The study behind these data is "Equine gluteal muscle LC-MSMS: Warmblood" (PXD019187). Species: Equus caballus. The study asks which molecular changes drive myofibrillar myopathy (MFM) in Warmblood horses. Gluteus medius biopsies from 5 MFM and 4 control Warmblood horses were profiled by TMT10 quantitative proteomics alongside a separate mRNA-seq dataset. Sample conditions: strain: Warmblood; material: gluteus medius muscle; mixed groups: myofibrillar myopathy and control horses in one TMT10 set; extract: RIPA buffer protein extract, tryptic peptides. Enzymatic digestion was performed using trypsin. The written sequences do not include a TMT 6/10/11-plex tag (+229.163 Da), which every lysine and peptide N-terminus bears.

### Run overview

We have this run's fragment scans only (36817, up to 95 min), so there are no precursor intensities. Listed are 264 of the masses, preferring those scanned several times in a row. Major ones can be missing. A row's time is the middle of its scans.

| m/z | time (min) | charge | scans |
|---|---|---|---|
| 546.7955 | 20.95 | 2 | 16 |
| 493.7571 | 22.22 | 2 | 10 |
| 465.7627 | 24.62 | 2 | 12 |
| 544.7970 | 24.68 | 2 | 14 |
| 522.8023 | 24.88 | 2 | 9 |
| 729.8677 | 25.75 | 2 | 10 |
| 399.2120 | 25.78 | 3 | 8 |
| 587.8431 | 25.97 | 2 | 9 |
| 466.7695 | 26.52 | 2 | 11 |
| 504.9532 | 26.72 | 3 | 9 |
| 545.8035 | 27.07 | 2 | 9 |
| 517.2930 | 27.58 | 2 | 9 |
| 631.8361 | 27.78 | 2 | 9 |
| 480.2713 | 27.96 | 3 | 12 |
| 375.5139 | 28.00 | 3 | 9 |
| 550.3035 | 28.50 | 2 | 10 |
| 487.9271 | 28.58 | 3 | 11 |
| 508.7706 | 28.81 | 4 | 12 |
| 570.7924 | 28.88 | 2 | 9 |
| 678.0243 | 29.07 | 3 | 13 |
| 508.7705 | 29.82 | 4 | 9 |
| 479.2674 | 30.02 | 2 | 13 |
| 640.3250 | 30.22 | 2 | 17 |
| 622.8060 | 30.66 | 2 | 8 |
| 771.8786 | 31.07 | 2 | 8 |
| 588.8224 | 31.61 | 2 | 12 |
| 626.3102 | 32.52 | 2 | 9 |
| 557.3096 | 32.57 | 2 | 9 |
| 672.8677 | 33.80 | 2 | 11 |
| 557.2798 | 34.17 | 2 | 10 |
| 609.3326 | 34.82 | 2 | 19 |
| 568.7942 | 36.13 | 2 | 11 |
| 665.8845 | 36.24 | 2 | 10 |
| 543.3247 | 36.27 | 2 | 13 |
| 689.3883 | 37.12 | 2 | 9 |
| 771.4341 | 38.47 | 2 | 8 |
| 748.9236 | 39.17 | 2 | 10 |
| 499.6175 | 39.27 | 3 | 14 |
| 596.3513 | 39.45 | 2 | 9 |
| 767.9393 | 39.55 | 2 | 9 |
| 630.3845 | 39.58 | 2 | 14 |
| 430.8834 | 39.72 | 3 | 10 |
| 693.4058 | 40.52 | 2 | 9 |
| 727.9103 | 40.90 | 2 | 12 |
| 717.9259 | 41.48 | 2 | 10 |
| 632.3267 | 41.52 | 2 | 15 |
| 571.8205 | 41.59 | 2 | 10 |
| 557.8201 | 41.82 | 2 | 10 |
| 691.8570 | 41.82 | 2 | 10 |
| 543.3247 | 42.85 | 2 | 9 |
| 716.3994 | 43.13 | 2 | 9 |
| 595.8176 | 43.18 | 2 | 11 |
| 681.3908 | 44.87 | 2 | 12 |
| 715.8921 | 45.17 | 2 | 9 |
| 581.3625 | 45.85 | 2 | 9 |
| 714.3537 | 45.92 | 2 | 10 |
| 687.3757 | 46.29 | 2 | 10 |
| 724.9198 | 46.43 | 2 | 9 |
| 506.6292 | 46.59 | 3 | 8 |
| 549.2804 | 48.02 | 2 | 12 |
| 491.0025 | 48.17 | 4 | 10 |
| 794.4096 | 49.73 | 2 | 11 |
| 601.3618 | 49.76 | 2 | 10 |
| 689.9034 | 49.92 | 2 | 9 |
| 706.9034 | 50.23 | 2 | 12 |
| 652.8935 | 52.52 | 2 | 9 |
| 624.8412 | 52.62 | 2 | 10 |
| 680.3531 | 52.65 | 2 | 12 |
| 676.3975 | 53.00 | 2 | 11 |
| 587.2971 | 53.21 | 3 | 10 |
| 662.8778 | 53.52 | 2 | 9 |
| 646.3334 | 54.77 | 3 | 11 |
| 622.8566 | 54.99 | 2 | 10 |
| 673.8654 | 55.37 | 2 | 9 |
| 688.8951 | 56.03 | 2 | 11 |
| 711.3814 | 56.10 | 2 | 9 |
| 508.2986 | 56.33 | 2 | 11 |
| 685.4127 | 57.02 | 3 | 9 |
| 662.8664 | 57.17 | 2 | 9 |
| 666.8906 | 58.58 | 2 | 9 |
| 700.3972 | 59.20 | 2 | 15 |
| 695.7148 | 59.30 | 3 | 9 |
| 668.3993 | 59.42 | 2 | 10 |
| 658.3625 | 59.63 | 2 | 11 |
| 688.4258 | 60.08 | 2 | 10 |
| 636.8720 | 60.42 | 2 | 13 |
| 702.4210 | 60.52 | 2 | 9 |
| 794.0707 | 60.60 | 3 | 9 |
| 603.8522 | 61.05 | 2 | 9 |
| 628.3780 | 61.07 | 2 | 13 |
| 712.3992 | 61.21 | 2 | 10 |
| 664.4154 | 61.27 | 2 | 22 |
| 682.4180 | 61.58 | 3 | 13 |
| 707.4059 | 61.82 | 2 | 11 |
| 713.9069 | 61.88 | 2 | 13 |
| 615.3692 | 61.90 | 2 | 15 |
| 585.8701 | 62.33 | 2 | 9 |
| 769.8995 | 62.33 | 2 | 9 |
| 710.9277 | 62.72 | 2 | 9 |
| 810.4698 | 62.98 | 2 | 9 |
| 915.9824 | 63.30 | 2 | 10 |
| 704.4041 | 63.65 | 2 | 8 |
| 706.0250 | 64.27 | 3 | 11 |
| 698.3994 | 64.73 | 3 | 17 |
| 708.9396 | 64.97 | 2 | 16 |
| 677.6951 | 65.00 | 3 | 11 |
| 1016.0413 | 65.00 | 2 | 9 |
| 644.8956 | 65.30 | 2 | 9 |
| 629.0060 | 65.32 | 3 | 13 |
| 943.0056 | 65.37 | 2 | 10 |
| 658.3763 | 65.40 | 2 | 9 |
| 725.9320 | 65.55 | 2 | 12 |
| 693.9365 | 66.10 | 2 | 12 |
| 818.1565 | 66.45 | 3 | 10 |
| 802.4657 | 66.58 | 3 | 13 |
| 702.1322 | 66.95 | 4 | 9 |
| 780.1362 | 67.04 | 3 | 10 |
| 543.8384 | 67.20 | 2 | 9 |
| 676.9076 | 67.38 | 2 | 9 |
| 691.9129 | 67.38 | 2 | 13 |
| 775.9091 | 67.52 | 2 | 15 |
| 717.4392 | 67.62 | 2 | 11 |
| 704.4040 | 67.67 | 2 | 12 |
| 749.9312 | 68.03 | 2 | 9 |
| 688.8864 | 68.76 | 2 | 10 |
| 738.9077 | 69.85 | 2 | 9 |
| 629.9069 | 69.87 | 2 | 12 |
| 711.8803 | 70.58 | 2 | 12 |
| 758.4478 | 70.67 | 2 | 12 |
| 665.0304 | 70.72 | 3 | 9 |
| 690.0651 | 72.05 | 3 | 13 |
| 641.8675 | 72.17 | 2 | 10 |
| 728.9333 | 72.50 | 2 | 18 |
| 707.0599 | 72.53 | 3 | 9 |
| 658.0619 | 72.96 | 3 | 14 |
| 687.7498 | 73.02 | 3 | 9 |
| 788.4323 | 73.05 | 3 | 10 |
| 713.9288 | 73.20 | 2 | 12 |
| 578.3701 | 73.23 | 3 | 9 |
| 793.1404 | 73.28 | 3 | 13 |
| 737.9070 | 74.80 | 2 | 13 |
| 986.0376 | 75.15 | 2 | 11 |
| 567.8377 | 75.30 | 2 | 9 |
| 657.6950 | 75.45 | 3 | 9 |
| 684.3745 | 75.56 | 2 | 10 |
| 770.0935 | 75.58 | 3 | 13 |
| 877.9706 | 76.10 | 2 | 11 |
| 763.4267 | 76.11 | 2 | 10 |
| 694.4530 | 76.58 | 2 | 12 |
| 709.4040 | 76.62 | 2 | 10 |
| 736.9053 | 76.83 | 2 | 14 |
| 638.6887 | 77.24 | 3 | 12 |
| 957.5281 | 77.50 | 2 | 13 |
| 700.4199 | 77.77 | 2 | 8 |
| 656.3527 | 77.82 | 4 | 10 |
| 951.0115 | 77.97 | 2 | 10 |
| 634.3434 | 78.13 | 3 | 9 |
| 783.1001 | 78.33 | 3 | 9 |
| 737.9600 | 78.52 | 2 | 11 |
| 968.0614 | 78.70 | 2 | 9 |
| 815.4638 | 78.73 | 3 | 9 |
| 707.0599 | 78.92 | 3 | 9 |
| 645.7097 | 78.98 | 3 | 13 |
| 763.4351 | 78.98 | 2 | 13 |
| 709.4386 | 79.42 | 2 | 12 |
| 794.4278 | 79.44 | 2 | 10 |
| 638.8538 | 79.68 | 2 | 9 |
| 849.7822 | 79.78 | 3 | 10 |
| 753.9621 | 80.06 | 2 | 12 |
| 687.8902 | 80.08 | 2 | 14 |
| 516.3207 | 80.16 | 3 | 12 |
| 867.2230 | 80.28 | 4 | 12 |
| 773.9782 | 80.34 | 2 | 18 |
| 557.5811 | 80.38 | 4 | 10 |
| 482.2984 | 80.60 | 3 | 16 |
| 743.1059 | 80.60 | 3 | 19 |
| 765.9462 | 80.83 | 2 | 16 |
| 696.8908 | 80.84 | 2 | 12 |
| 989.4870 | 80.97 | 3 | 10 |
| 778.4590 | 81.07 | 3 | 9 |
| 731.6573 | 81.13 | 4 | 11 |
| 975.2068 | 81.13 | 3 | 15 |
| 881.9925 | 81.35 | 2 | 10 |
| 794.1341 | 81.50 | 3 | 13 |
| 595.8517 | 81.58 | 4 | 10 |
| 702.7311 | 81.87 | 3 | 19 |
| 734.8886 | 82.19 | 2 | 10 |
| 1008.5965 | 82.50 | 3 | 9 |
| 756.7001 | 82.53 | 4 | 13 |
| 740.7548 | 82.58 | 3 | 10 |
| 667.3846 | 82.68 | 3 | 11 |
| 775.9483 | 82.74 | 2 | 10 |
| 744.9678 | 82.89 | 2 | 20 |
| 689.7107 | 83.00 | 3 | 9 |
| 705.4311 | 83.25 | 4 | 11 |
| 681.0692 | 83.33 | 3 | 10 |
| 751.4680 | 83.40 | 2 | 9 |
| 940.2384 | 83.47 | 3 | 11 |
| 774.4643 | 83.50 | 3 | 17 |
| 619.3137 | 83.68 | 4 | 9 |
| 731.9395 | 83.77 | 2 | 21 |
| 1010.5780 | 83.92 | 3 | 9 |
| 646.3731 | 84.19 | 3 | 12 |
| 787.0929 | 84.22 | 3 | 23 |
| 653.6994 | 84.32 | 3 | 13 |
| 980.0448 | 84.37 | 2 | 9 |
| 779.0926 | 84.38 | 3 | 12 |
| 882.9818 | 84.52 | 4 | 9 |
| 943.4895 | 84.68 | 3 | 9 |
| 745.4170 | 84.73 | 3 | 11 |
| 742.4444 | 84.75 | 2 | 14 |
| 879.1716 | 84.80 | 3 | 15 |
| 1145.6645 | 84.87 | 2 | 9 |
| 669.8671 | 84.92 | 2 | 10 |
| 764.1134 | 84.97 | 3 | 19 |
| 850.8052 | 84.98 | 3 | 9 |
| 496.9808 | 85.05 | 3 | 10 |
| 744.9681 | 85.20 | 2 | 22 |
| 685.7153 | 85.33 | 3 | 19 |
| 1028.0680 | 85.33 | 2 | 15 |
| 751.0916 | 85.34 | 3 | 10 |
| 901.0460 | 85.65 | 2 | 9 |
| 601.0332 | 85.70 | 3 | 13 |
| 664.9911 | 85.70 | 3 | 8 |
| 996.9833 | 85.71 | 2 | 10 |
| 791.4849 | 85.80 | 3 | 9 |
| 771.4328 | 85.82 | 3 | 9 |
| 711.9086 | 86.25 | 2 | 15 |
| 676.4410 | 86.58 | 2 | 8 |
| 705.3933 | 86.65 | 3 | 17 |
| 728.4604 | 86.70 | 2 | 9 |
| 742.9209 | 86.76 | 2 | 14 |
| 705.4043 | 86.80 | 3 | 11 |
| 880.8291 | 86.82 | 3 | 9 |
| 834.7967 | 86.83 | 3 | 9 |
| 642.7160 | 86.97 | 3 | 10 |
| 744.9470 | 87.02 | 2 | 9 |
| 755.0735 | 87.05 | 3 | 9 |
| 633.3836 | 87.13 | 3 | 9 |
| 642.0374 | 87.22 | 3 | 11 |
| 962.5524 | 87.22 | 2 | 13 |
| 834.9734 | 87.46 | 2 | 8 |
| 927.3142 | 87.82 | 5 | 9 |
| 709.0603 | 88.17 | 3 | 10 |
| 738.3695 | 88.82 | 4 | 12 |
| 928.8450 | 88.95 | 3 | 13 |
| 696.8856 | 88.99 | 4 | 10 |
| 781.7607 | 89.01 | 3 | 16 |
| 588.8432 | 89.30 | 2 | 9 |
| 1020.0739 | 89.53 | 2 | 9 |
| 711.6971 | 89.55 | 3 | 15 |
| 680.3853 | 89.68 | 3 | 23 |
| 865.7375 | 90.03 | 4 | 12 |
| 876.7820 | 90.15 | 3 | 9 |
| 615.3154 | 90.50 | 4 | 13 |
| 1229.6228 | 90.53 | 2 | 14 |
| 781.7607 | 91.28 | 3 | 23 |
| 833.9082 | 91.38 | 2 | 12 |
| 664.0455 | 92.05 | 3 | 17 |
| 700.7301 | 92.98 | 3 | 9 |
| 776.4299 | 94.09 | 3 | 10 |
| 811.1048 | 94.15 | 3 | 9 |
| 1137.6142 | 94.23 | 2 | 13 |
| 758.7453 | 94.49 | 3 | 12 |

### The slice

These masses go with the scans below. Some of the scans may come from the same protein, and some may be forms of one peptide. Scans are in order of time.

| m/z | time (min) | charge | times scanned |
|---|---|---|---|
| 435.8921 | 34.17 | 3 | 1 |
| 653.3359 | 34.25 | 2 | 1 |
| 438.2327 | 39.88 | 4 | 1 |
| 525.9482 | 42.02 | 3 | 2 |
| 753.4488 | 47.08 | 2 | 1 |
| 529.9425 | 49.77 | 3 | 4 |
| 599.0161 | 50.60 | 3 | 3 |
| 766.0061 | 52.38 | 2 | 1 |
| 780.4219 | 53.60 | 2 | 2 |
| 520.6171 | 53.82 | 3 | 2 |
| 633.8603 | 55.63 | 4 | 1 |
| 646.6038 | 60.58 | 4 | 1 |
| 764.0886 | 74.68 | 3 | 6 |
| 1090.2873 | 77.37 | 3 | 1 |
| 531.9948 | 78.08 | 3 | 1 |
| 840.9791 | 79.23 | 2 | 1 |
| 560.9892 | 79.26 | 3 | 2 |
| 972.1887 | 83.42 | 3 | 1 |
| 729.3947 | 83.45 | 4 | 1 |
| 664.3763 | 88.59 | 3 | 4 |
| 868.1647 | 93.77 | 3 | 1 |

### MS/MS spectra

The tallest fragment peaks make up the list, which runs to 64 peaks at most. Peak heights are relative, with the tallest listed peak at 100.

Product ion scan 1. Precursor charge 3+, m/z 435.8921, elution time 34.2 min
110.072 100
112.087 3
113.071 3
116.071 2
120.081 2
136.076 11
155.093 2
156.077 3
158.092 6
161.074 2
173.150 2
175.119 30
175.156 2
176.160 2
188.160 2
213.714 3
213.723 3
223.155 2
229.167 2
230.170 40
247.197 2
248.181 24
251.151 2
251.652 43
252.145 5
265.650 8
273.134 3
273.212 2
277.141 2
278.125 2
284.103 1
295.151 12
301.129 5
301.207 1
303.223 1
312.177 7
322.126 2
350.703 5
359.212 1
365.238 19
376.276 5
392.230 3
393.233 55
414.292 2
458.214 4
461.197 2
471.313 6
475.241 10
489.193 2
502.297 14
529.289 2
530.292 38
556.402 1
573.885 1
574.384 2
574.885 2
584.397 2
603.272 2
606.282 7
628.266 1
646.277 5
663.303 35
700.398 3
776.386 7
Identified fragments: 110.072 [H immonium], 112.087 [R-NH3 immonium], 136.076 [Y immonium], 158.092 [y1-NH3], 175.119 [y1], 223.155 [internal HL-CO], 230.170 [cleaved tag], 251.151 [internal HL], 265.650 [b2²⁺], 273.134 [internal YH-CO], 295.151 [y2-NH3], 301.129 [internal YH], 312.177 [y2], 350.703 [b4²⁺], 365.238 [a1], 393.233 [b1], 458.214 [y3-NH3], 475.241 [y3], 489.193 [internal GMYH], 502.297 [a2], 530.292 [b2], 606.282 [y4], 646.277 [y5-NH3], 663.303 [y5], 700.398 [b4], 776.386 [y6]
Peptide matches:
1. YHLGMYHR	near certain

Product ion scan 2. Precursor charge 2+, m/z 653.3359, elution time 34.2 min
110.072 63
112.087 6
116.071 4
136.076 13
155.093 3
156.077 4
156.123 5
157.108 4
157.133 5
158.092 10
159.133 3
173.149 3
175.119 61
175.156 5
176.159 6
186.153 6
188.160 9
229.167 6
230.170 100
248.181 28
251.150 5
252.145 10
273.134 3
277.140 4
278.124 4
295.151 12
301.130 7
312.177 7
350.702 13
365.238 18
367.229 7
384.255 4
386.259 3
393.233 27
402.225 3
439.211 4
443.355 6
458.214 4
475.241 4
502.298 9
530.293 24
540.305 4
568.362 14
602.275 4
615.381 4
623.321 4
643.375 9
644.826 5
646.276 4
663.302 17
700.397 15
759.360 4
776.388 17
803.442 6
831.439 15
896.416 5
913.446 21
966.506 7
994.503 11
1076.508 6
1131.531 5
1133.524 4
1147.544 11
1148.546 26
Same neutral mass as scan 1, in a different charge state and at about the same time. The peaks in common include scan 1's b2, b4, b4²⁺, y1, y2, y3, y5 and y6.
Identified fragments: 110.072 [H immonium], 112.087 [R-NH3 immonium], 136.076 [Y immonium], 157.108 [y1-H2O], 158.092 [y1-NH3], 175.119 [y1], 230.170 [cleaved tag], 251.150 [internal HL], 273.134 [internal YH-CO], 295.151 [y2-NH3], 301.130 [internal YH], 312.177 [y2], 350.702 [b4²⁺], 365.238 [a1], 393.233 [b1], 439.211 [internal HLGM], 458.214 [y3-NH3], 475.241 [y3], 502.298 [a2], 530.293 [b2], 615.381 [a3], 643.375 [b3], 644.826 [precursor-NH3²⁺], 646.276 [y5-NH3], 663.302 [y5], 700.397 [b4], 759.360 [y6-NH3], 776.388 [y6], 803.442 [a5], 831.439 [b5], 896.416 [y7-NH3], 913.446 [y7], 966.506 [a6], 994.503 [b6]
Peptide matches:
1. YHLGMYHR	near certain

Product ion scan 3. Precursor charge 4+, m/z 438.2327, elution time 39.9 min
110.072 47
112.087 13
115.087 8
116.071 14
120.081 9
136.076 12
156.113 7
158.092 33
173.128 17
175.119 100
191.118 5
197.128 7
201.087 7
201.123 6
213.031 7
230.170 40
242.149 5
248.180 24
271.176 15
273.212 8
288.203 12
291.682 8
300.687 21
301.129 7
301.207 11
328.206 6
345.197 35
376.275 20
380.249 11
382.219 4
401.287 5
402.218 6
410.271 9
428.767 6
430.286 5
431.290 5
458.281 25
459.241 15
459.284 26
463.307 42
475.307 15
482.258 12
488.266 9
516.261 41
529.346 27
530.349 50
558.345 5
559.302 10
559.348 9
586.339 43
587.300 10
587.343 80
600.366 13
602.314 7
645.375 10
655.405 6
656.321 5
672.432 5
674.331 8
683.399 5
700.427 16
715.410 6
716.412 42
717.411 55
Identified fragments: 110.072 [H immonium], 136.076 [Y immonium], 230.170 [cleaved tag], 291.682 [y3-H2O²⁺], 300.687 [y3²⁺], 345.197 [b1], 376.275 [y1], 382.219 [y4²⁺], 402.218 [b2], 459.241 [b3], 463.307 [y2], 482.258 [y6²⁺], 488.266 [a4], 516.261 [b4], 559.302 [a5], 587.300 [b5], 600.366 [y3], 656.321 [b6-H2O], 674.331 [b6]
Peptide matches:
1. DGGGASLAEYHSK	near certain

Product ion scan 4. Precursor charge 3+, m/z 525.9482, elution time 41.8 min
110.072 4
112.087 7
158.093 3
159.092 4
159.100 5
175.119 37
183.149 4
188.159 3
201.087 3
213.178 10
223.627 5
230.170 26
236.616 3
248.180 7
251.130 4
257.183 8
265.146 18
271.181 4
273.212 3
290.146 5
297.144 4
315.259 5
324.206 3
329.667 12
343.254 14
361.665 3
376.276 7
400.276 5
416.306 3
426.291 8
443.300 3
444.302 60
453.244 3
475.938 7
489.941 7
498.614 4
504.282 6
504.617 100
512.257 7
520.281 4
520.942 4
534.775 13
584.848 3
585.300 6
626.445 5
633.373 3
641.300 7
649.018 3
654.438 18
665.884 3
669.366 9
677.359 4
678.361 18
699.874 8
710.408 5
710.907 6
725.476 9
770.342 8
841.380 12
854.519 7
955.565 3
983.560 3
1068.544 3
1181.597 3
Identified fragments: 112.087 [R-NH3 immonium], 158.093 [y1-NH3], 175.119 [y1], 223.627 [y3²⁺], 230.170 [cleaved tag], 265.146 [y4-CH4SO²⁺], 290.146 [y2], 297.144 [y4²⁺], 315.259 [a1], 329.667 [y5-CH4SO²⁺], 343.254 [b1], 361.665 [y5²⁺], 416.306 [a2], 426.291 [b2-H2O], 444.302 [b2], 504.617 [precursor-CH4SO³⁺], 626.445 [a4], 654.438 [b4], 725.476 [b5], 854.519 [b6], 955.565 [a7], 983.560 [b7], 1068.544 [y9-CH4SO]
Peptide matches:
1. LTPLAEEM(+15.99)RDR	near certain

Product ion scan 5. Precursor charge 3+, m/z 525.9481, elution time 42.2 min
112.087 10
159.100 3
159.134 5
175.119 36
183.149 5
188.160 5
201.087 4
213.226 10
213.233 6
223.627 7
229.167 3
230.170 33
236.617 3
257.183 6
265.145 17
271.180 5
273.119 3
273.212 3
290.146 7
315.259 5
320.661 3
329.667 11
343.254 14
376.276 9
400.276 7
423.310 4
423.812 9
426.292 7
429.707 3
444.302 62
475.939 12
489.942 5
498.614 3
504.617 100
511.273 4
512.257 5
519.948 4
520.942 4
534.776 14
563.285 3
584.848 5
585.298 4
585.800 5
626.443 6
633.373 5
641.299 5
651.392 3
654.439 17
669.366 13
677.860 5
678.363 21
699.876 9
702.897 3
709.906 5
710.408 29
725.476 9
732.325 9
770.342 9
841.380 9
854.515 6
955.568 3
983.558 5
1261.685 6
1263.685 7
Same precursor as scan 4 and at about the same time. Recurring here: that scan's b2, b4, b5, b6, b7, y1, y2 and y3²⁺.
Identified fragments: 112.087 [R-NH3 immonium], 175.119 [y1], 223.627 [y3²⁺], 230.170 [cleaved tag], 273.119 [y2-NH3], 290.146 [y2], 315.259 [a1], 343.254 [b1], 426.292 [b2-H2O], 444.302 [b2], 504.617 [precursor-CH4SO³⁺], 519.948 [precursor-H2O³⁺], 626.443 [a4], 654.439 [b4], 725.476 [b5], 854.515 [b6], 955.568 [a7], 983.558 [b7]
Peptide matches:
1. LTPLAEEM(+15.99)RDR	near certain

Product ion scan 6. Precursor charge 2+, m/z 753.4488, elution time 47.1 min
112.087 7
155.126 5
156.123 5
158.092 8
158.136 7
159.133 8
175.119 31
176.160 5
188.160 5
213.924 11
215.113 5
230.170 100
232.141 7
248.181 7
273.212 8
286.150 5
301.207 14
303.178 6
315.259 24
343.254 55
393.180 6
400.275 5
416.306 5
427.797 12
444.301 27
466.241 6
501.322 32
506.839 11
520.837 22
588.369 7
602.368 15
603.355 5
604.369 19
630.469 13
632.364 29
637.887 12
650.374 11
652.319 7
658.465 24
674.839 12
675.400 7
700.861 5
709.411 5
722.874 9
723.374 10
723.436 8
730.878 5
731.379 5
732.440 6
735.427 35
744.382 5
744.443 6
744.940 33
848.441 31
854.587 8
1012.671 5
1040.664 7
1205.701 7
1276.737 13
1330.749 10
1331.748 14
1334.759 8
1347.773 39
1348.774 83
Identified fragments: 112.087 [R-NH3 immonium], 158.092 [y1-NH3], 175.119 [y1], 215.113 [y2-NH3], 230.170 [cleaved tag], 232.141 [y2], 273.212 [a1], 286.150 [y3-NH3], 301.207 [b1], 303.178 [y3], 427.797 [b4²⁺], 466.241 [y4], 520.837 [b5²⁺], 602.368 [b6²⁺], 603.355 [y8²⁺], 630.469 [a2], 637.887 [b7²⁺], 652.319 [y5], 658.465 [b2], 744.443 [precursor-H2O²⁺], 744.940 [precursor-NH3²⁺], 848.441 [y7], 854.587 [b4], 1012.671 [a5], 1040.664 [b5], 1205.701 [y8]
Peptide matches:
1. AKPVWYAGR	near certain

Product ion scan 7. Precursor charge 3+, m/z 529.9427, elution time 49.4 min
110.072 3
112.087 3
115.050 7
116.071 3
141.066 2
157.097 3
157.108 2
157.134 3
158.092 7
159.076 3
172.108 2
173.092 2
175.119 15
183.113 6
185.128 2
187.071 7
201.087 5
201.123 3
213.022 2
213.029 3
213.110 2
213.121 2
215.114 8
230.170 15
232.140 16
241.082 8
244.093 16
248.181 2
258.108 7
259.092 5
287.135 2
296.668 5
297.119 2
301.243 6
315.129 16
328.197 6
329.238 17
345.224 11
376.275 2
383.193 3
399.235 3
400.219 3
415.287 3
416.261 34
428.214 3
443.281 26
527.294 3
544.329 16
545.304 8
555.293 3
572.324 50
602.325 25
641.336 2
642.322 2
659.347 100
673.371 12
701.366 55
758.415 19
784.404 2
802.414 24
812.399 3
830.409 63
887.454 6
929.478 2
Identified fragments: 112.087 [R-NH3 immonium], 115.050 [internal GG], 157.097 [internal VG], 157.108 [y1-H2O], 157.134 [internal AL-CO], 158.092 [y1-NH3], 159.076 [internal GE-CO], 173.092 [internal EA-CO], 175.119 [y1], 185.128 [internal AL], 187.071 [internal GE], 201.087 [internal EA], 215.114 [y2-NH3], 230.170 [cleaved tag], 232.140 [y2], 241.082 [internal EE-H2O], 244.093 [internal NE], 258.108 [internal GEA], 259.092 [internal EE], 301.243 [a1], 315.129 [internal GGEA], 328.197 [y3-NH3], 329.238 [b1], 345.224 [y3], 399.235 [y4-NH3], 415.287 [a2], 416.261 [y4], 443.281 [b2], 527.294 [y5-H2O], 544.329 [a3], 545.304 [y5], 555.293 [b3-NH3], 572.324 [b3], 602.325 [y6], 641.336 [y7-H2O], 642.322 [y7-NH3], 659.347 [y7], 673.371 [a4], 701.366 [b4], 758.415 [y8], 802.414 [a5], 812.399 [b5-H2O], 830.409 [b5], 887.454 [y9], 929.478 [b6]
Peptide matches:
1. VNEEEVGGEALGR	near certain

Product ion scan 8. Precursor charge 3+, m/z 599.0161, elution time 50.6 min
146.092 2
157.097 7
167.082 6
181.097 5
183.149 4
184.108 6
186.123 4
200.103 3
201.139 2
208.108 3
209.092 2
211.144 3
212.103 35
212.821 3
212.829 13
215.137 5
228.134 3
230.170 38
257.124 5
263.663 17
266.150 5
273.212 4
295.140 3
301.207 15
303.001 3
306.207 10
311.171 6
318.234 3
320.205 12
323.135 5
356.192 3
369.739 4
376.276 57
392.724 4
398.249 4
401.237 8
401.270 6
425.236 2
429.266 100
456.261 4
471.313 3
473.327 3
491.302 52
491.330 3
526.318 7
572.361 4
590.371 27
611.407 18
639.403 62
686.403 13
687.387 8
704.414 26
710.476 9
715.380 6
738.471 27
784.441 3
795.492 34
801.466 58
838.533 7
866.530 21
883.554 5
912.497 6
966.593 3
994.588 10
Identified fragments: 157.097 [internal VG], 183.149 [internal PL-CO], 184.108 [internal PN-CO], 200.103 [internal AQ], 211.144 [internal PL], 212.103 [internal PN], 228.134 [internal VGA], 230.170 [cleaved tag], 257.124 [internal GAQ], 273.212 [a1], 301.207 [b1], 311.171 [internal PNV], 356.192 [internal VGAQ], 376.276 [y1], 392.724 [y5-NH3²⁺], 401.237 [y5²⁺], 401.270 [a2], 429.266 [b2], 456.261 [y6-H2O²⁺], 491.302 [y2], 526.318 [b3], 572.361 [y3-H2O], 590.371 [y3], 611.407 [a4], 639.403 [b4], 686.403 [y4-H2O], 687.387 [y4-NH3], 704.414 [y4], 710.476 [a5], 738.471 [b5], 784.441 [y5-NH3], 795.492 [b6], 801.466 [y5], 838.533 [a7], 866.530 [b7], 912.497 [y6-NH3], 966.593 [a8], 994.588 [b8]
Peptide matches:
1. AQPLVGAQPNVDK	near certain

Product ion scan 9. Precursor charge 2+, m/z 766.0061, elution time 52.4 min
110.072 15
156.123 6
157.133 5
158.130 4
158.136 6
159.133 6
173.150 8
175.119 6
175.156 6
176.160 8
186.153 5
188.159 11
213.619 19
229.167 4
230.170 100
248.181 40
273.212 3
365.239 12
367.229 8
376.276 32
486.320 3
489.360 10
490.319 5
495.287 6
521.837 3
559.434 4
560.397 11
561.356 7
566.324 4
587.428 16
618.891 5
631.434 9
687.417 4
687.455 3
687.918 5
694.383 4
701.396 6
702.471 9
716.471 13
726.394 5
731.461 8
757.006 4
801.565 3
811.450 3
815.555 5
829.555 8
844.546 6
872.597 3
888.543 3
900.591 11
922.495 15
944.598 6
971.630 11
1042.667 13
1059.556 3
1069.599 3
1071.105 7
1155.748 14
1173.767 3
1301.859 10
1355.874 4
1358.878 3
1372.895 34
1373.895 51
Identified fragments: 230.170 [cleaved tag], 376.276 [y1], 486.320 [b5²⁺], 489.360 [y2], 521.837 [b6²⁺], 559.434 [a1], 560.397 [y3], 587.428 [b1], 631.434 [y4], 702.471 [y5], 716.471 [b2], 757.006 [precursor-H2O²⁺], 801.565 [a3], 815.555 [y6], 829.555 [b3], 872.597 [a4], 900.591 [b4], 944.598 [y7], 971.630 [b5], 1042.667 [b6], 1155.748 [b7]
Peptide matches:
1. KELAAALK	near certain

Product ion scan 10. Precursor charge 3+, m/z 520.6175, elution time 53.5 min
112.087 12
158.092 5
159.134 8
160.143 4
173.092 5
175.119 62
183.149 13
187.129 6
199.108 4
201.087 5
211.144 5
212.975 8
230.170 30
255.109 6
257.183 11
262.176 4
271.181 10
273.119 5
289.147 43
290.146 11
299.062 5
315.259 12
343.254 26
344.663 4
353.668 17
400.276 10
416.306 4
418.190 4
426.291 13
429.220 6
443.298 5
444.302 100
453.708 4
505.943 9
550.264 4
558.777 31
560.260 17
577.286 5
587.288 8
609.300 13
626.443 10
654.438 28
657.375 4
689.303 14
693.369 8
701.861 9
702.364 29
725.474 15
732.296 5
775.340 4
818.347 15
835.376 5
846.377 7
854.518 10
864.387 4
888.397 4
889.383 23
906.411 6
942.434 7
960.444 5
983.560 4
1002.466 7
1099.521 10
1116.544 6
Against scan 5, the neutral mass is about 15.99 Da lighter. Recurring here: that scan's b1, b2, b4, b5, b6, b7, y1 and y2.
Identified fragments: 112.087 [R-NH3 immonium], 158.092 [y1-NH3], 173.092 [internal AE-CO], 175.119 [y1], 183.149 [internal PL-CO], 199.108 [internal TP], 201.087 [internal AE], 211.144 [internal PL], 230.170 [cleaved tag], 273.119 [y2-NH3], 289.147 [y4²⁺], 290.146 [y2], 315.259 [a1], 343.254 [b1], 344.663 [y5-H2O²⁺], 353.668 [y5²⁺], 416.306 [a2], 418.190 [y6²⁺], 426.291 [b2-H2O], 429.220 [y3-NH3], 444.302 [b2], 453.708 [y7²⁺], 550.264 [y9-NH3²⁺], 558.777 [y9²⁺], 560.260 [y4-NH3], 577.286 [y4], 609.300 [y10²⁺], 626.443 [a4], 654.438 [b4], 689.303 [y5-NH3], 693.369 [b10²⁺], 725.474 [b5], 818.347 [y6-NH3], 835.376 [y6], 854.518 [b6], 888.397 [y7-H2O], 889.383 [y7-NH3], 906.411 [y7], 983.560 [b7], 1002.466 [y8-NH3], 1099.521 [y9-NH3], 1116.544 [y9]
Peptide matches:
1. LTPLAEEMRDR	near certain

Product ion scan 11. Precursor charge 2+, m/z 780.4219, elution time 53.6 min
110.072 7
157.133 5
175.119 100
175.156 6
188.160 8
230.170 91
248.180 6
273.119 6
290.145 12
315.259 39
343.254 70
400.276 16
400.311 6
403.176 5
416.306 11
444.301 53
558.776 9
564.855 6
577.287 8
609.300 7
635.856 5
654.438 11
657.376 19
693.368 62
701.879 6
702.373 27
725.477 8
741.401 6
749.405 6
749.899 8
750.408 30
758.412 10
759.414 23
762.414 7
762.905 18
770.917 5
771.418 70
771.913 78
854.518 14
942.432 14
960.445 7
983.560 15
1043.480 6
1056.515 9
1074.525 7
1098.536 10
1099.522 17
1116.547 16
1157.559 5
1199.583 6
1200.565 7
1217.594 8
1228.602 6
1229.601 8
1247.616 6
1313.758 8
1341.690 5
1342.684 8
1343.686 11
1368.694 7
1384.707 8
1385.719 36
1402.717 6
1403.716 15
The same neutral mass as scan 10, in a different charge state and at about the same time. Recurring here: scan 10's b7, b10²⁺, y1, y2, y4, y9, y9²⁺ and y10²⁺.
Identified fragments: 175.119 [y1], 230.170 [cleaved tag], 273.119 [y2-NH3], 290.145 [y2], 315.259 [a1], 343.254 [b1], 403.176 [internal MRD], 416.306 [a2], 444.301 [b2], 558.776 [y9²⁺], 577.287 [y4], 609.300 [y10²⁺], 635.856 [b9²⁺], 654.438 [b4], 693.368 [b10²⁺], 725.477 [b5], 771.418 [precursor-H2O²⁺], 771.913 [precursor-NH3²⁺], 854.518 [b6], 983.560 [b7], 1098.536 [y9-H2O], 1099.522 [y9-NH3], 1116.547 [y9], 1199.583 [y10-H2O], 1200.565 [y10-NH3], 1217.594 [y10], 1368.694 [b10-NH3], 1385.719 [b10]
Peptide matches:
1. LTPLAEEMRDR	near certain

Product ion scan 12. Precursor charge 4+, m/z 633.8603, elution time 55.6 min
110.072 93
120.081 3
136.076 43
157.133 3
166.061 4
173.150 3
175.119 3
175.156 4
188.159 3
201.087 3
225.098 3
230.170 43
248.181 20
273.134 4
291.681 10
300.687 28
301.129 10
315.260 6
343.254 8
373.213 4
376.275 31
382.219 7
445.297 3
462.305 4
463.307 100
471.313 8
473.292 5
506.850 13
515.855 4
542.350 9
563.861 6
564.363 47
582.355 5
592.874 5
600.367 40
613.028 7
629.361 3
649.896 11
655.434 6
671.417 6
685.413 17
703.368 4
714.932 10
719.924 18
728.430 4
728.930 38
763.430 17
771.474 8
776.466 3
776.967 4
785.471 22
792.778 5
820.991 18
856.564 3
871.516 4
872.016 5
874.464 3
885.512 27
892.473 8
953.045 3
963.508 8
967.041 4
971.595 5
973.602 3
Compared with scan 3, the neutral mass is about 782.51 Da heavier. Recurring here: scan 3's y1, y2, y3, y3²⁺ and y4²⁺.
Identified fragments: 110.072 [H immonium], 136.076 [Y immonium], 201.087 [internal AE], 225.098 [internal HS], 230.170 [cleaved tag], 273.134 [internal YH-CO], 291.681 [y3-H2O²⁺], 300.687 [y3²⁺], 301.129 [internal YH], 315.260 [a1], 343.254 [b1], 373.213 [y4-H2O²⁺], 376.275 [y1], 382.219 [y4²⁺], 445.297 [y2-H2O], 463.307 [y2], 471.313 [b2], 473.292 [internal KD], 506.850 [b5²⁺], 542.350 [b3], 564.363 [b6²⁺], 582.355 [y3-H2O], 592.874 [b7²⁺], 600.367 [y3], 629.361 [precursor-H2O⁴⁺], 649.896 [b9²⁺], 655.434 [b4], 685.413 [b10²⁺], 703.368 [y12²⁺], 719.924 [b11-H2O²⁺], 728.930 [b11²⁺], 763.430 [y4], 776.466 [b12-H2O²⁺], 776.967 [b12-H2O²⁺+i], 785.471 [b12²⁺], 820.991 [b13²⁺], 874.464 [y5-H2O], 885.512 [b14²⁺], 892.473 [y5], 963.508 [y6], 967.041 [b15²⁺]
Peptide matches:
1. LQALKDGGGASLAEYHSK	near certain

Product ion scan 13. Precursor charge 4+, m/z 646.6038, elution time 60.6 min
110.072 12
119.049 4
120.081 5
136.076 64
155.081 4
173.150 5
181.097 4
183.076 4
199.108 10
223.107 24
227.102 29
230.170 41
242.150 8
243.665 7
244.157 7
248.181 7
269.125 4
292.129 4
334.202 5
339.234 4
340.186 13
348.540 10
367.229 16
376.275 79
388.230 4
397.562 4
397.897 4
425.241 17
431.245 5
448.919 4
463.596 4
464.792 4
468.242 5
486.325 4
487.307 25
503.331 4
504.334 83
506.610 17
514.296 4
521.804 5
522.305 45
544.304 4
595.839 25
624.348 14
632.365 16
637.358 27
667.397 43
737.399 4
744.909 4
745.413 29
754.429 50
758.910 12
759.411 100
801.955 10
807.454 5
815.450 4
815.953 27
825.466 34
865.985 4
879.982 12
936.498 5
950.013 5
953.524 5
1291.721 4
Identified fragments: 110.072 [H immonium], 120.081 [F immonium], 136.076 [Y immonium], 181.097 [internal TP-H2O], 199.108 [internal TP], 227.102 [internal PE], 230.170 [cleaved tag], 242.150 [internal LQ], 244.157 [y2-NH3²⁺], 292.129 [internal YQ], 334.202 [y3²⁺], 339.234 [a1], 340.186 [internal PEL], 348.540 [b5³⁺], 367.229 [b1], 376.275 [y1], 397.562 [b6³⁺], 397.897 [b6³⁺+i], 431.245 [b7³⁺], 463.596 [b8³⁺], 464.792 [b4²⁺], 468.242 [internal PELQ], 486.325 [y2-H2O], 487.307 [y2-NH3], 504.334 [y2], 506.610 [b9³⁺], 514.296 [b2], 522.305 [b5²⁺], 544.304 [b10³⁺], 595.839 [b6²⁺], 637.358 [b7-H2O²⁺], 667.397 [y3], 737.399 [y4-NH3], 754.429 [y4], 759.411 [b9²⁺], 807.454 [y5-H2O], 815.953 [b10²⁺], 825.466 [y5], 879.982 [b11²⁺], 936.498 [y6-NH3], 950.013 [b13-H2O²⁺], 953.524 [y6], 1291.721 [b7]
Peptide matches:
1. HFGKDFTPELQASYQK	near certain

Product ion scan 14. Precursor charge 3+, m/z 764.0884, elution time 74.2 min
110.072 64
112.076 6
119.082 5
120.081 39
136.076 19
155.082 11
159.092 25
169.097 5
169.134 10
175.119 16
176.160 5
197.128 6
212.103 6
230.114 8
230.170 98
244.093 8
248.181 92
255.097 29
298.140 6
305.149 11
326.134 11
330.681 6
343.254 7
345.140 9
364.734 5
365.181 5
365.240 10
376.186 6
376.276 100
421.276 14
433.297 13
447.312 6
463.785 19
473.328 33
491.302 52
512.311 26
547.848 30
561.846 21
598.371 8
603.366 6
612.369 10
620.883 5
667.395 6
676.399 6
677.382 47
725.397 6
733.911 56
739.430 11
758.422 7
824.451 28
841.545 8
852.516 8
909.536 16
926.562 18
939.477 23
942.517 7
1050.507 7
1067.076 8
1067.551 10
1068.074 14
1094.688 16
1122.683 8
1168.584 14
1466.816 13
Identified fragments: 120.081 [F immonium], 155.082 [internal GP], 159.092 [W immonium], 169.134 [internal PV-CO], 197.128 [internal PV], 212.103 [internal TQ-H2O], 230.114 [internal TQ], 230.170 [cleaved tag], 244.093 [internal QD], 330.681 [y3-NH3²⁺], 343.254 [b1], 345.140 [internal TQD], 376.276 [y1], 463.785 [b6²⁺], 491.302 [y2], 512.311 [b7²⁺], 561.846 [b8²⁺], 603.366 [b9-H2O²⁺], 612.369 [b9²⁺], 667.395 [b10-H2O²⁺], 676.399 [b10²⁺], 677.382 [y3], 725.397 [b11-NH3²⁺], 733.911 [b11²⁺], 739.430 [b4-NH3], 758.422 [precursor-NH3³⁺], 824.451 [y4], 852.516 [b5-NH3], 909.536 [b6-NH3], 926.562 [b6], 939.477 [y5], 1050.507 [y6-NH3], 1094.688 [a8], 1122.683 [b8], 1168.584 [y7], 1466.816 [b11]
Peptide matches:
1. LREQLGPVTQDFWDK	near certain

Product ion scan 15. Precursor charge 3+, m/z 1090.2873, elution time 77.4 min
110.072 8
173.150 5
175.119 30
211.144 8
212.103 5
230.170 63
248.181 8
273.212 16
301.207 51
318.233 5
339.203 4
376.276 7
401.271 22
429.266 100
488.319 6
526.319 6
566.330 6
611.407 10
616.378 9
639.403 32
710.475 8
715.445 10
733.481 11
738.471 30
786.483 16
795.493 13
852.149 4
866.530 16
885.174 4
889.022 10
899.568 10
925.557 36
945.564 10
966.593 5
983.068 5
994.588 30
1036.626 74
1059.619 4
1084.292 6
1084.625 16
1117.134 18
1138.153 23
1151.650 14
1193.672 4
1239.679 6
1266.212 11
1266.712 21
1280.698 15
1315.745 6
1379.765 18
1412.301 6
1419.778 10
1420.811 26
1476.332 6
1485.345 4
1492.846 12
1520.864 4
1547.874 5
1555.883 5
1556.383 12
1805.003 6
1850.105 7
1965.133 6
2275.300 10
Against scan 8, this peptide measures about 1473.81 Da heavier. Recurring here: that scan's b1, b2, b3, b4, b5, b6, b7 and b8. Moved by the same mass, divided by the ion's charge: that scan's y1 to 1850.105 (y14 here), y2 to 1965.133 (y15 here), y5 to 2275.300 (y18 here), y5²⁺ to 1138.153 (y18²⁺ here).
Identified fragments: 110.072 [H immonium], 175.119 [y1], 211.144 [internal PL], 212.103 [internal PN], 230.170 [cleaved tag], 273.212 [a1], 301.207 [b1], 339.203 [internal QPL], 401.271 [a2], 429.266 [b2], 488.319 [y4], 526.319 [b3], 566.330 [internal PLVGAQ], 611.407 [a4], 616.378 [y5], 639.403 [b4], 710.475 [a5], 715.445 [y6], 738.471 [b5], 786.483 [y7], 795.493 [b6], 866.530 [b7], 889.022 [b13²⁺], 899.568 [y8], 925.557 [y14²⁺], 945.564 [b14²⁺], 966.593 [a8], 983.068 [y15²⁺], 994.588 [b8], 1036.626 [y9], 1059.619 [b16²⁺], 1084.292 [precursor-H2O³⁺], 1084.625 [precursor-NH3³⁺], 1117.134 [b17²⁺], 1138.153 [y18²⁺], 1151.650 [y10], 1193.672 [y19-NH3²⁺], 1266.212 [y21²⁺], 1266.712 [y21²⁺+i], 1280.698 [y11], 1315.745 [y22²⁺], 1379.765 [y12], 1412.301 [y24-NH3²⁺], 1419.778 [b12], 1420.811 [y24²⁺], 1476.332 [y25-NH3²⁺], 1492.846 [y13], 1547.874 [b25²⁺], 1850.105 [y14], 1965.133 [y15], 2275.300 [y18]
Peptide matches:
1. AQPLVGAQPNVDKLVEDHLAVQSLIR	near certain

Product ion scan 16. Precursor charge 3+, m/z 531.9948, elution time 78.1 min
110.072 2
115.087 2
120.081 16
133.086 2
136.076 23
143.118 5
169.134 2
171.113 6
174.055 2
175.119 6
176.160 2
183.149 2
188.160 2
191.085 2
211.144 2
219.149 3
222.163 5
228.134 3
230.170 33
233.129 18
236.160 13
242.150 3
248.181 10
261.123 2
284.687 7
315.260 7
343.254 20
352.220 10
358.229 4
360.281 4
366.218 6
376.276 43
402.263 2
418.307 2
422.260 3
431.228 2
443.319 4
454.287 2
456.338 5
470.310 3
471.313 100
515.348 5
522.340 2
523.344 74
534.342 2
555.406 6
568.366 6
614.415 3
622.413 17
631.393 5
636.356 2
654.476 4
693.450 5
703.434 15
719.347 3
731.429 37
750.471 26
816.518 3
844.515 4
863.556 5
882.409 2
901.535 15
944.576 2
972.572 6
Identified fragments: 120.081 [F immonium], 136.076 [Y immonium], 143.118 [internal IG-CO], 171.113 [internal IG], 228.134 [internal GAV], 230.170 [cleaved tag], 233.129 [internal PY-CO], 242.150 [internal IGA], 261.123 [internal PY], 315.260 [a1], 343.254 [b1], 376.276 [y1], 431.228 [internal PYIG], 443.319 [a2], 454.287 [b2-NH3], 471.313 [b2], 523.344 [y2], 568.366 [b3], 622.413 [y3], 693.450 [y4], 703.434 [a4], 731.429 [b4], 750.471 [y5], 816.518 [a5], 844.515 [b5], 863.556 [y6], 901.535 [b6], 944.576 [a7], 972.572 [b7]
Peptide matches:
1. IQPYIGAVFK	near certain

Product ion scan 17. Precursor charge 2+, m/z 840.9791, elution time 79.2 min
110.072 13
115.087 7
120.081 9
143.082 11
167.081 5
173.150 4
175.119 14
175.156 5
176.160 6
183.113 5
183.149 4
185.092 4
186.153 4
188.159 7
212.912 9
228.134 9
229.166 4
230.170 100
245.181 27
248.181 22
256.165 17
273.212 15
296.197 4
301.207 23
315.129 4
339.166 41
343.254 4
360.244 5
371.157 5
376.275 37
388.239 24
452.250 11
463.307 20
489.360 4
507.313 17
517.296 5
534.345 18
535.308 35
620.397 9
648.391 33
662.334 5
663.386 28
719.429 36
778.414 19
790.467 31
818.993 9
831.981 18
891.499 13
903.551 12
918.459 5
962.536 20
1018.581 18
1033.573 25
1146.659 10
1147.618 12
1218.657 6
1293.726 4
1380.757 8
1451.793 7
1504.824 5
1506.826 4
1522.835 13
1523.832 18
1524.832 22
Identified fragments: 115.087 [internal AA-CO], 120.081 [F immonium], 143.082 [internal AA], 230.170 [cleaved tag], 256.165 [internal LAA], 273.212 [a1], 301.207 [b1], 360.244 [a2], 376.275 [y1], 388.239 [b2], 463.307 [y2], 507.313 [a3], 534.345 [y3], 535.308 [b3], 620.397 [a4], 648.391 [b4], 663.386 [y4], 719.429 [b5], 778.414 [y5], 790.467 [b6], 831.981 [precursor-H2O²⁺], 891.499 [y6], 903.551 [b7], 962.536 [y7], 1018.581 [b8], 1033.573 [y8], 1146.659 [y9], 1147.618 [b9], 1218.657 [b10], 1293.726 [y10], 1380.757 [y11]
Peptide matches:
1. ASFLAAIDEASK	near certain

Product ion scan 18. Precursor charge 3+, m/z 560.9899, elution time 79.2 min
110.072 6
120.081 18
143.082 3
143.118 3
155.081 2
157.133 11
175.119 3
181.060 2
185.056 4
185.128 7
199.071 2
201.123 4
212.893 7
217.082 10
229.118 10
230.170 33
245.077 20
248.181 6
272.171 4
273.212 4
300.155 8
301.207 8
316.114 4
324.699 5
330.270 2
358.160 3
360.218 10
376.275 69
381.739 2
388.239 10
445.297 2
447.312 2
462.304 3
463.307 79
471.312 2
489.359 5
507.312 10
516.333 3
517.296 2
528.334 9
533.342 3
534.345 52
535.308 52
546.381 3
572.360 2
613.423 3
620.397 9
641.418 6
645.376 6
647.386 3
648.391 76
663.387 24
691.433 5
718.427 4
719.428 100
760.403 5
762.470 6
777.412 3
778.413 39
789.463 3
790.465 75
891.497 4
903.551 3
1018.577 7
The same neutral mass as scan 17, at another charge and at about the same time. Shared peaks include scan 17's b7, b8, y1, y2, y3, y4, y5 and y6.
Identified fragments: 120.081 [F immonium], 143.082 [internal AA], 157.133 [internal LA-CO], 185.128 [internal LA], 201.123 [internal ID-CO], 217.082 [internal DE-CO], 229.118 [internal ID], 230.170 [cleaved tag], 245.077 [internal DE], 273.212 [a1], 300.155 [internal AID], 301.207 [b1], 316.114 [internal DEA], 358.160 [internal IDE], 376.275 [y1], 388.239 [b2], 445.297 [y2-H2O], 463.307 [y2], 507.312 [a3], 516.333 [y3-H2O], 534.345 [y3], 535.308 [b3], 620.397 [a4], 645.376 [y4-H2O], 648.391 [b4], 663.387 [y4], 691.433 [a5], 719.428 [b5], 760.403 [y5-H2O], 762.470 [a6], 778.413 [y5], 790.465 [b6], 891.497 [y6], 903.551 [b7], 1018.577 [b8]
Peptide matches:
1. ASFLAAIDEASK	near certain

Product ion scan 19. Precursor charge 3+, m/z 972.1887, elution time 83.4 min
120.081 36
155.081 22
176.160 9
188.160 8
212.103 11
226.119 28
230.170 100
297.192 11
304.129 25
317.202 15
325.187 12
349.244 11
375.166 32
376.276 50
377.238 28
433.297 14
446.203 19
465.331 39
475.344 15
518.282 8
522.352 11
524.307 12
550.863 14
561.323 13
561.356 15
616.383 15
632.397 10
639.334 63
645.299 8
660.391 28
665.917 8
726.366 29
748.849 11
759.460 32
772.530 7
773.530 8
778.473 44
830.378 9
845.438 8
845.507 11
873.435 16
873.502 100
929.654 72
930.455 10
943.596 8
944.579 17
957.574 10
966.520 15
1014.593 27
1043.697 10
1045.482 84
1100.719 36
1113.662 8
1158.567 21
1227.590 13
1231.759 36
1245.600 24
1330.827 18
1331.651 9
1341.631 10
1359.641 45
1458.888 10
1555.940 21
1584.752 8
Identified fragments: 120.081 [F immonium], 155.081 [internal PG], 212.103 [internal NP], 226.119 [internal PGA], 230.170 [cleaved tag], 325.187 [internal PGAV], 349.244 [a1], 376.276 [y1], 377.238 [b1], 465.331 [y4²⁺], 475.344 [y2], 522.352 [y5²⁺], 524.307 [b2], 550.863 [y6²⁺], 616.383 [y7²⁺], 639.334 [b3], 665.917 [y8²⁺], 726.366 [b4], 778.473 [y11²⁺], 845.438 [a5], 873.435 [b5], 929.654 [y4], 930.455 [b6], 966.520 [precursor-NH3³⁺], 1043.697 [y5], 1045.482 [b7], 1100.719 [y6], 1158.567 [b8], 1227.590 [b9-H2O], 1231.759 [y7], 1245.600 [b9], 1330.827 [y8], 1331.651 [a10], 1341.631 [b10-H2O], 1359.641 [b10], 1458.888 [y10], 1555.940 [y11], 1584.752 [b13]
Peptide matches:
1. FFDSFGDLSNPGAVMGNPKVK	near certain

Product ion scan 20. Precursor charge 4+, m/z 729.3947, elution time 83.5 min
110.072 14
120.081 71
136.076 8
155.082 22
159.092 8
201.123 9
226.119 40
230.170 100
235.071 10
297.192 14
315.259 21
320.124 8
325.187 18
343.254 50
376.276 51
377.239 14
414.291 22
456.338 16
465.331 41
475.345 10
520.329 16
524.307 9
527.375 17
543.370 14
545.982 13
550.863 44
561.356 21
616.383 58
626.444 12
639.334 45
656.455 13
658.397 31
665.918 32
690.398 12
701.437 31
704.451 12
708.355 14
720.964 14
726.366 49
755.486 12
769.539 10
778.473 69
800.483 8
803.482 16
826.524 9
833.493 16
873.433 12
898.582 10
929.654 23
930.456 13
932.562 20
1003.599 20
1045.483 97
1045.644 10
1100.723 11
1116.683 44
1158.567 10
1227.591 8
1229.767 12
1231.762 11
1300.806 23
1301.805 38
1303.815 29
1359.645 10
Same neutral mass as scan 19, in a different charge state and at about the same time. The peaks in common include scan 19's y4, y4²⁺, y6, y6²⁺, y7, y7²⁺, y8²⁺ and y11²⁺.
Identified fragments: 120.081 [F immonium], 155.082 [internal PG], 201.123 [internal LS], 226.119 [internal PGA], 230.170 [cleaved tag], 320.124 [internal FGD], 325.187 [internal PGAV], 376.276 [y1], 377.239 [b1], 465.331 [y4²⁺], 475.345 [y2], 524.307 [b2], 550.863 [y6²⁺], 616.383 [y7²⁺], 639.334 [b3], 665.918 [y8²⁺], 701.437 [y9²⁺], 708.355 [b4-H2O], 726.366 [b4], 778.473 [y11²⁺], 873.433 [b5], 929.654 [y4], 930.456 [b6], 1045.483 [b7], 1100.723 [y6], 1158.567 [b8], 1227.591 [b9-H2O], 1231.762 [y7], 1359.645 [b10]
Peptide matches:
1. FFDSFGDLSNPGAVMGNPKVK	near certain
Probably co-isolated: ILSLLEGQK/2 at m/z 729.96, with 456.338 [b2], 543.370 [b3], 561.356 [y3], 656.455 [b4], 690.398 [y4], 769.539 [b5], 803.482 [y5], 898.582 [b6], 1003.599 [y7], 1116.683 [y8]

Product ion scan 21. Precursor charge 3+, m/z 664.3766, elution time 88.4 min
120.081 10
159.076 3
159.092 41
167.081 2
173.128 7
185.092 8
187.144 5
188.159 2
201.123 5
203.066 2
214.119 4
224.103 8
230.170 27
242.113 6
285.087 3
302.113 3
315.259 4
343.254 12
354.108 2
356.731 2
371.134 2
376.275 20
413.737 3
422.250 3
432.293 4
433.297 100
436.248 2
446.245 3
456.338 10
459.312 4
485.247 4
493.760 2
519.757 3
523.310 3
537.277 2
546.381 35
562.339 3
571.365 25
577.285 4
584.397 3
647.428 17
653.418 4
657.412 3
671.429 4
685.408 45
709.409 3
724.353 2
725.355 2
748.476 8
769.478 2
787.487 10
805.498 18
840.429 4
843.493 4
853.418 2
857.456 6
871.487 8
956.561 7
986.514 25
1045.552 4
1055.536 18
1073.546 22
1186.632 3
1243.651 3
Identified fragments: 159.076 [internal GT], 159.092 [W immonium], 173.128 [internal SL-CO], 201.123 [internal SL], 203.066 [internal DS], 230.170 [cleaved tag], 302.113 [internal WD], 315.259 [a1], 343.254 [b1], 376.275 [y1], 433.297 [y2], 456.338 [b2], 546.381 [y3], 571.365 [b3], 647.428 [y4], 657.412 [a4], 685.408 [b4], 748.476 [y5], 787.487 [y6-H2O], 805.498 [y6], 843.493 [a5], 871.487 [b5], 986.514 [b6], 1045.552 [a7], 1055.536 [b7-H2O], 1073.546 [b7], 1186.632 [b8], 1243.651 [b9]
Peptide matches:
1. LLDNWDSLGTTLGK	near certain
Probably co-isolated: TDMFQTVDLFEGK/3 at m/z 663.68, with 446.245 [b2], 562.339 [y3], 577.285 [b3], 709.409 [y4], 724.353 [b4]

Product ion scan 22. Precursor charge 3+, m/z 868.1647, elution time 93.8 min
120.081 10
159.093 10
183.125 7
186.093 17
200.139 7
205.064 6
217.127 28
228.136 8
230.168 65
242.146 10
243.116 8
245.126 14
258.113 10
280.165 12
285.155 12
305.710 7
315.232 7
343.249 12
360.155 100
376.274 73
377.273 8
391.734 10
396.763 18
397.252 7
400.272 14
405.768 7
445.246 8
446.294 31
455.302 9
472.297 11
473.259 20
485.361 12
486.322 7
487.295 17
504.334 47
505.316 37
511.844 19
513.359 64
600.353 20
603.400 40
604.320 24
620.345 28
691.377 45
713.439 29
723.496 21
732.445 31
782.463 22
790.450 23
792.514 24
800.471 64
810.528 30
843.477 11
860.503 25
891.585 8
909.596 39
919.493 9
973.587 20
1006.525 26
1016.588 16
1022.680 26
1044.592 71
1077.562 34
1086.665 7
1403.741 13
Identified fragments: 120.081 [F immonium], 230.168 [cleaved tag], 360.155 [internal PFD], 376.274 [y1], 377.273 [y1+i], 445.246 [internal LSPF], 472.297 [b2], 486.322 [y2-H2O], 487.295 [y6²⁺], 504.334 [y2], 600.353 [b3], 603.400 [y3], 713.439 [b4], 732.445 [y4], 782.463 [b5-H2O], 800.471 [b5], 843.477 [y5-NH3], 860.503 [y5], 973.587 [y6], 1016.588 [a7], 1044.592 [b7], 1086.665 [y7], 1403.741 [b10]
Peptide matches:
1. IEQLSPFPFDLLLQEVQK	near certain

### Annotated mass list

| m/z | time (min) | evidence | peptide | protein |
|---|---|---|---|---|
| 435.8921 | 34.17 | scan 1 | YHLGMYHR | OGDH |
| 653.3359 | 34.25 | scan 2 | YHLGMYHR | OGDH |
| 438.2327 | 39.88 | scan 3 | DGGGASLAEYHSK | APOA1 |
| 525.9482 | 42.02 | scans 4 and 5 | LTPLAEEM(+15.99)RDR | APOA1 |
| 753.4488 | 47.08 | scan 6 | AKPVWYAGR | OGDH |
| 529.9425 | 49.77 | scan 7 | VNEEEVGGEALGR | HBB (or a close relative) |
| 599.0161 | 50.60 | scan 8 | AQPLVGAQPNVDK | OGDH |
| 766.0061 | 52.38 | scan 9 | KELAAALK | ANXA2 |
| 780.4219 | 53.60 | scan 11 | LTPLAEEMRDR | APOA1 |
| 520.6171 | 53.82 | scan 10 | LTPLAEEMRDR | APOA1 |
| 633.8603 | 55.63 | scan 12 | LQALKDGGGASLAEYHSK | APOA1 |
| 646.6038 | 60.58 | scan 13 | HFGKDFTPELQASYQK | HBB (or a close relative) |
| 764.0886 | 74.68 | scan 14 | LREQLGPVTQDFWDK | APOA1 |
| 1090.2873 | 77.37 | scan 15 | AQPLVGAQPNVDKLVEDHLAVQSLIR | OGDH |
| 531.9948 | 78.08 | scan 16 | IQPYIGAVFK | Enoyl reductase (ER) domain-containing protein (F7CZS1) |
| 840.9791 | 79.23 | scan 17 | ASFLAAIDEASK | APOA1 |
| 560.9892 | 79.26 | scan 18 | ASFLAAIDEASK | APOA1 |
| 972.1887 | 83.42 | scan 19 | FFDSFGDLSNPGAVMGNPKVK | HBB (or a close relative) |
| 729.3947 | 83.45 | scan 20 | FFDSFGDLSNPGAVMGNPKVK | HBB (or a close relative) |
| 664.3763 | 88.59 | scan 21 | LLDNWDSLGTTLGK | APOA1 |
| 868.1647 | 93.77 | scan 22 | IEQLSPFPFDLLLQEVQK | OGDH |

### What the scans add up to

- Scans 1, 2, 6, 8, 15 and 22: 5 peptides of 2-oxoglutarate dehydrogenase complex component E1 (OGDH, F6WSE2). These scans cover residues 110-135, 378-385, 959-976 and 1009-1017 of its 1052 residues.
- Scans 3, 4, 5, 10, 11, 12, 14, 17, 18 and 21: 6 peptides of Apolipoprotein A-I (APOA1, A0A9L0RR06). These scans cover residues 69-97, 149-159, 186-203 and 235-246 of its 251 residues.
- Scans 7, 13, 19 and 20: 3 peptides of Hemoglobin subunit beta (HBB, P02062). These scans cover residues 18-30, 41-61 and 117-132 of its 146 residues.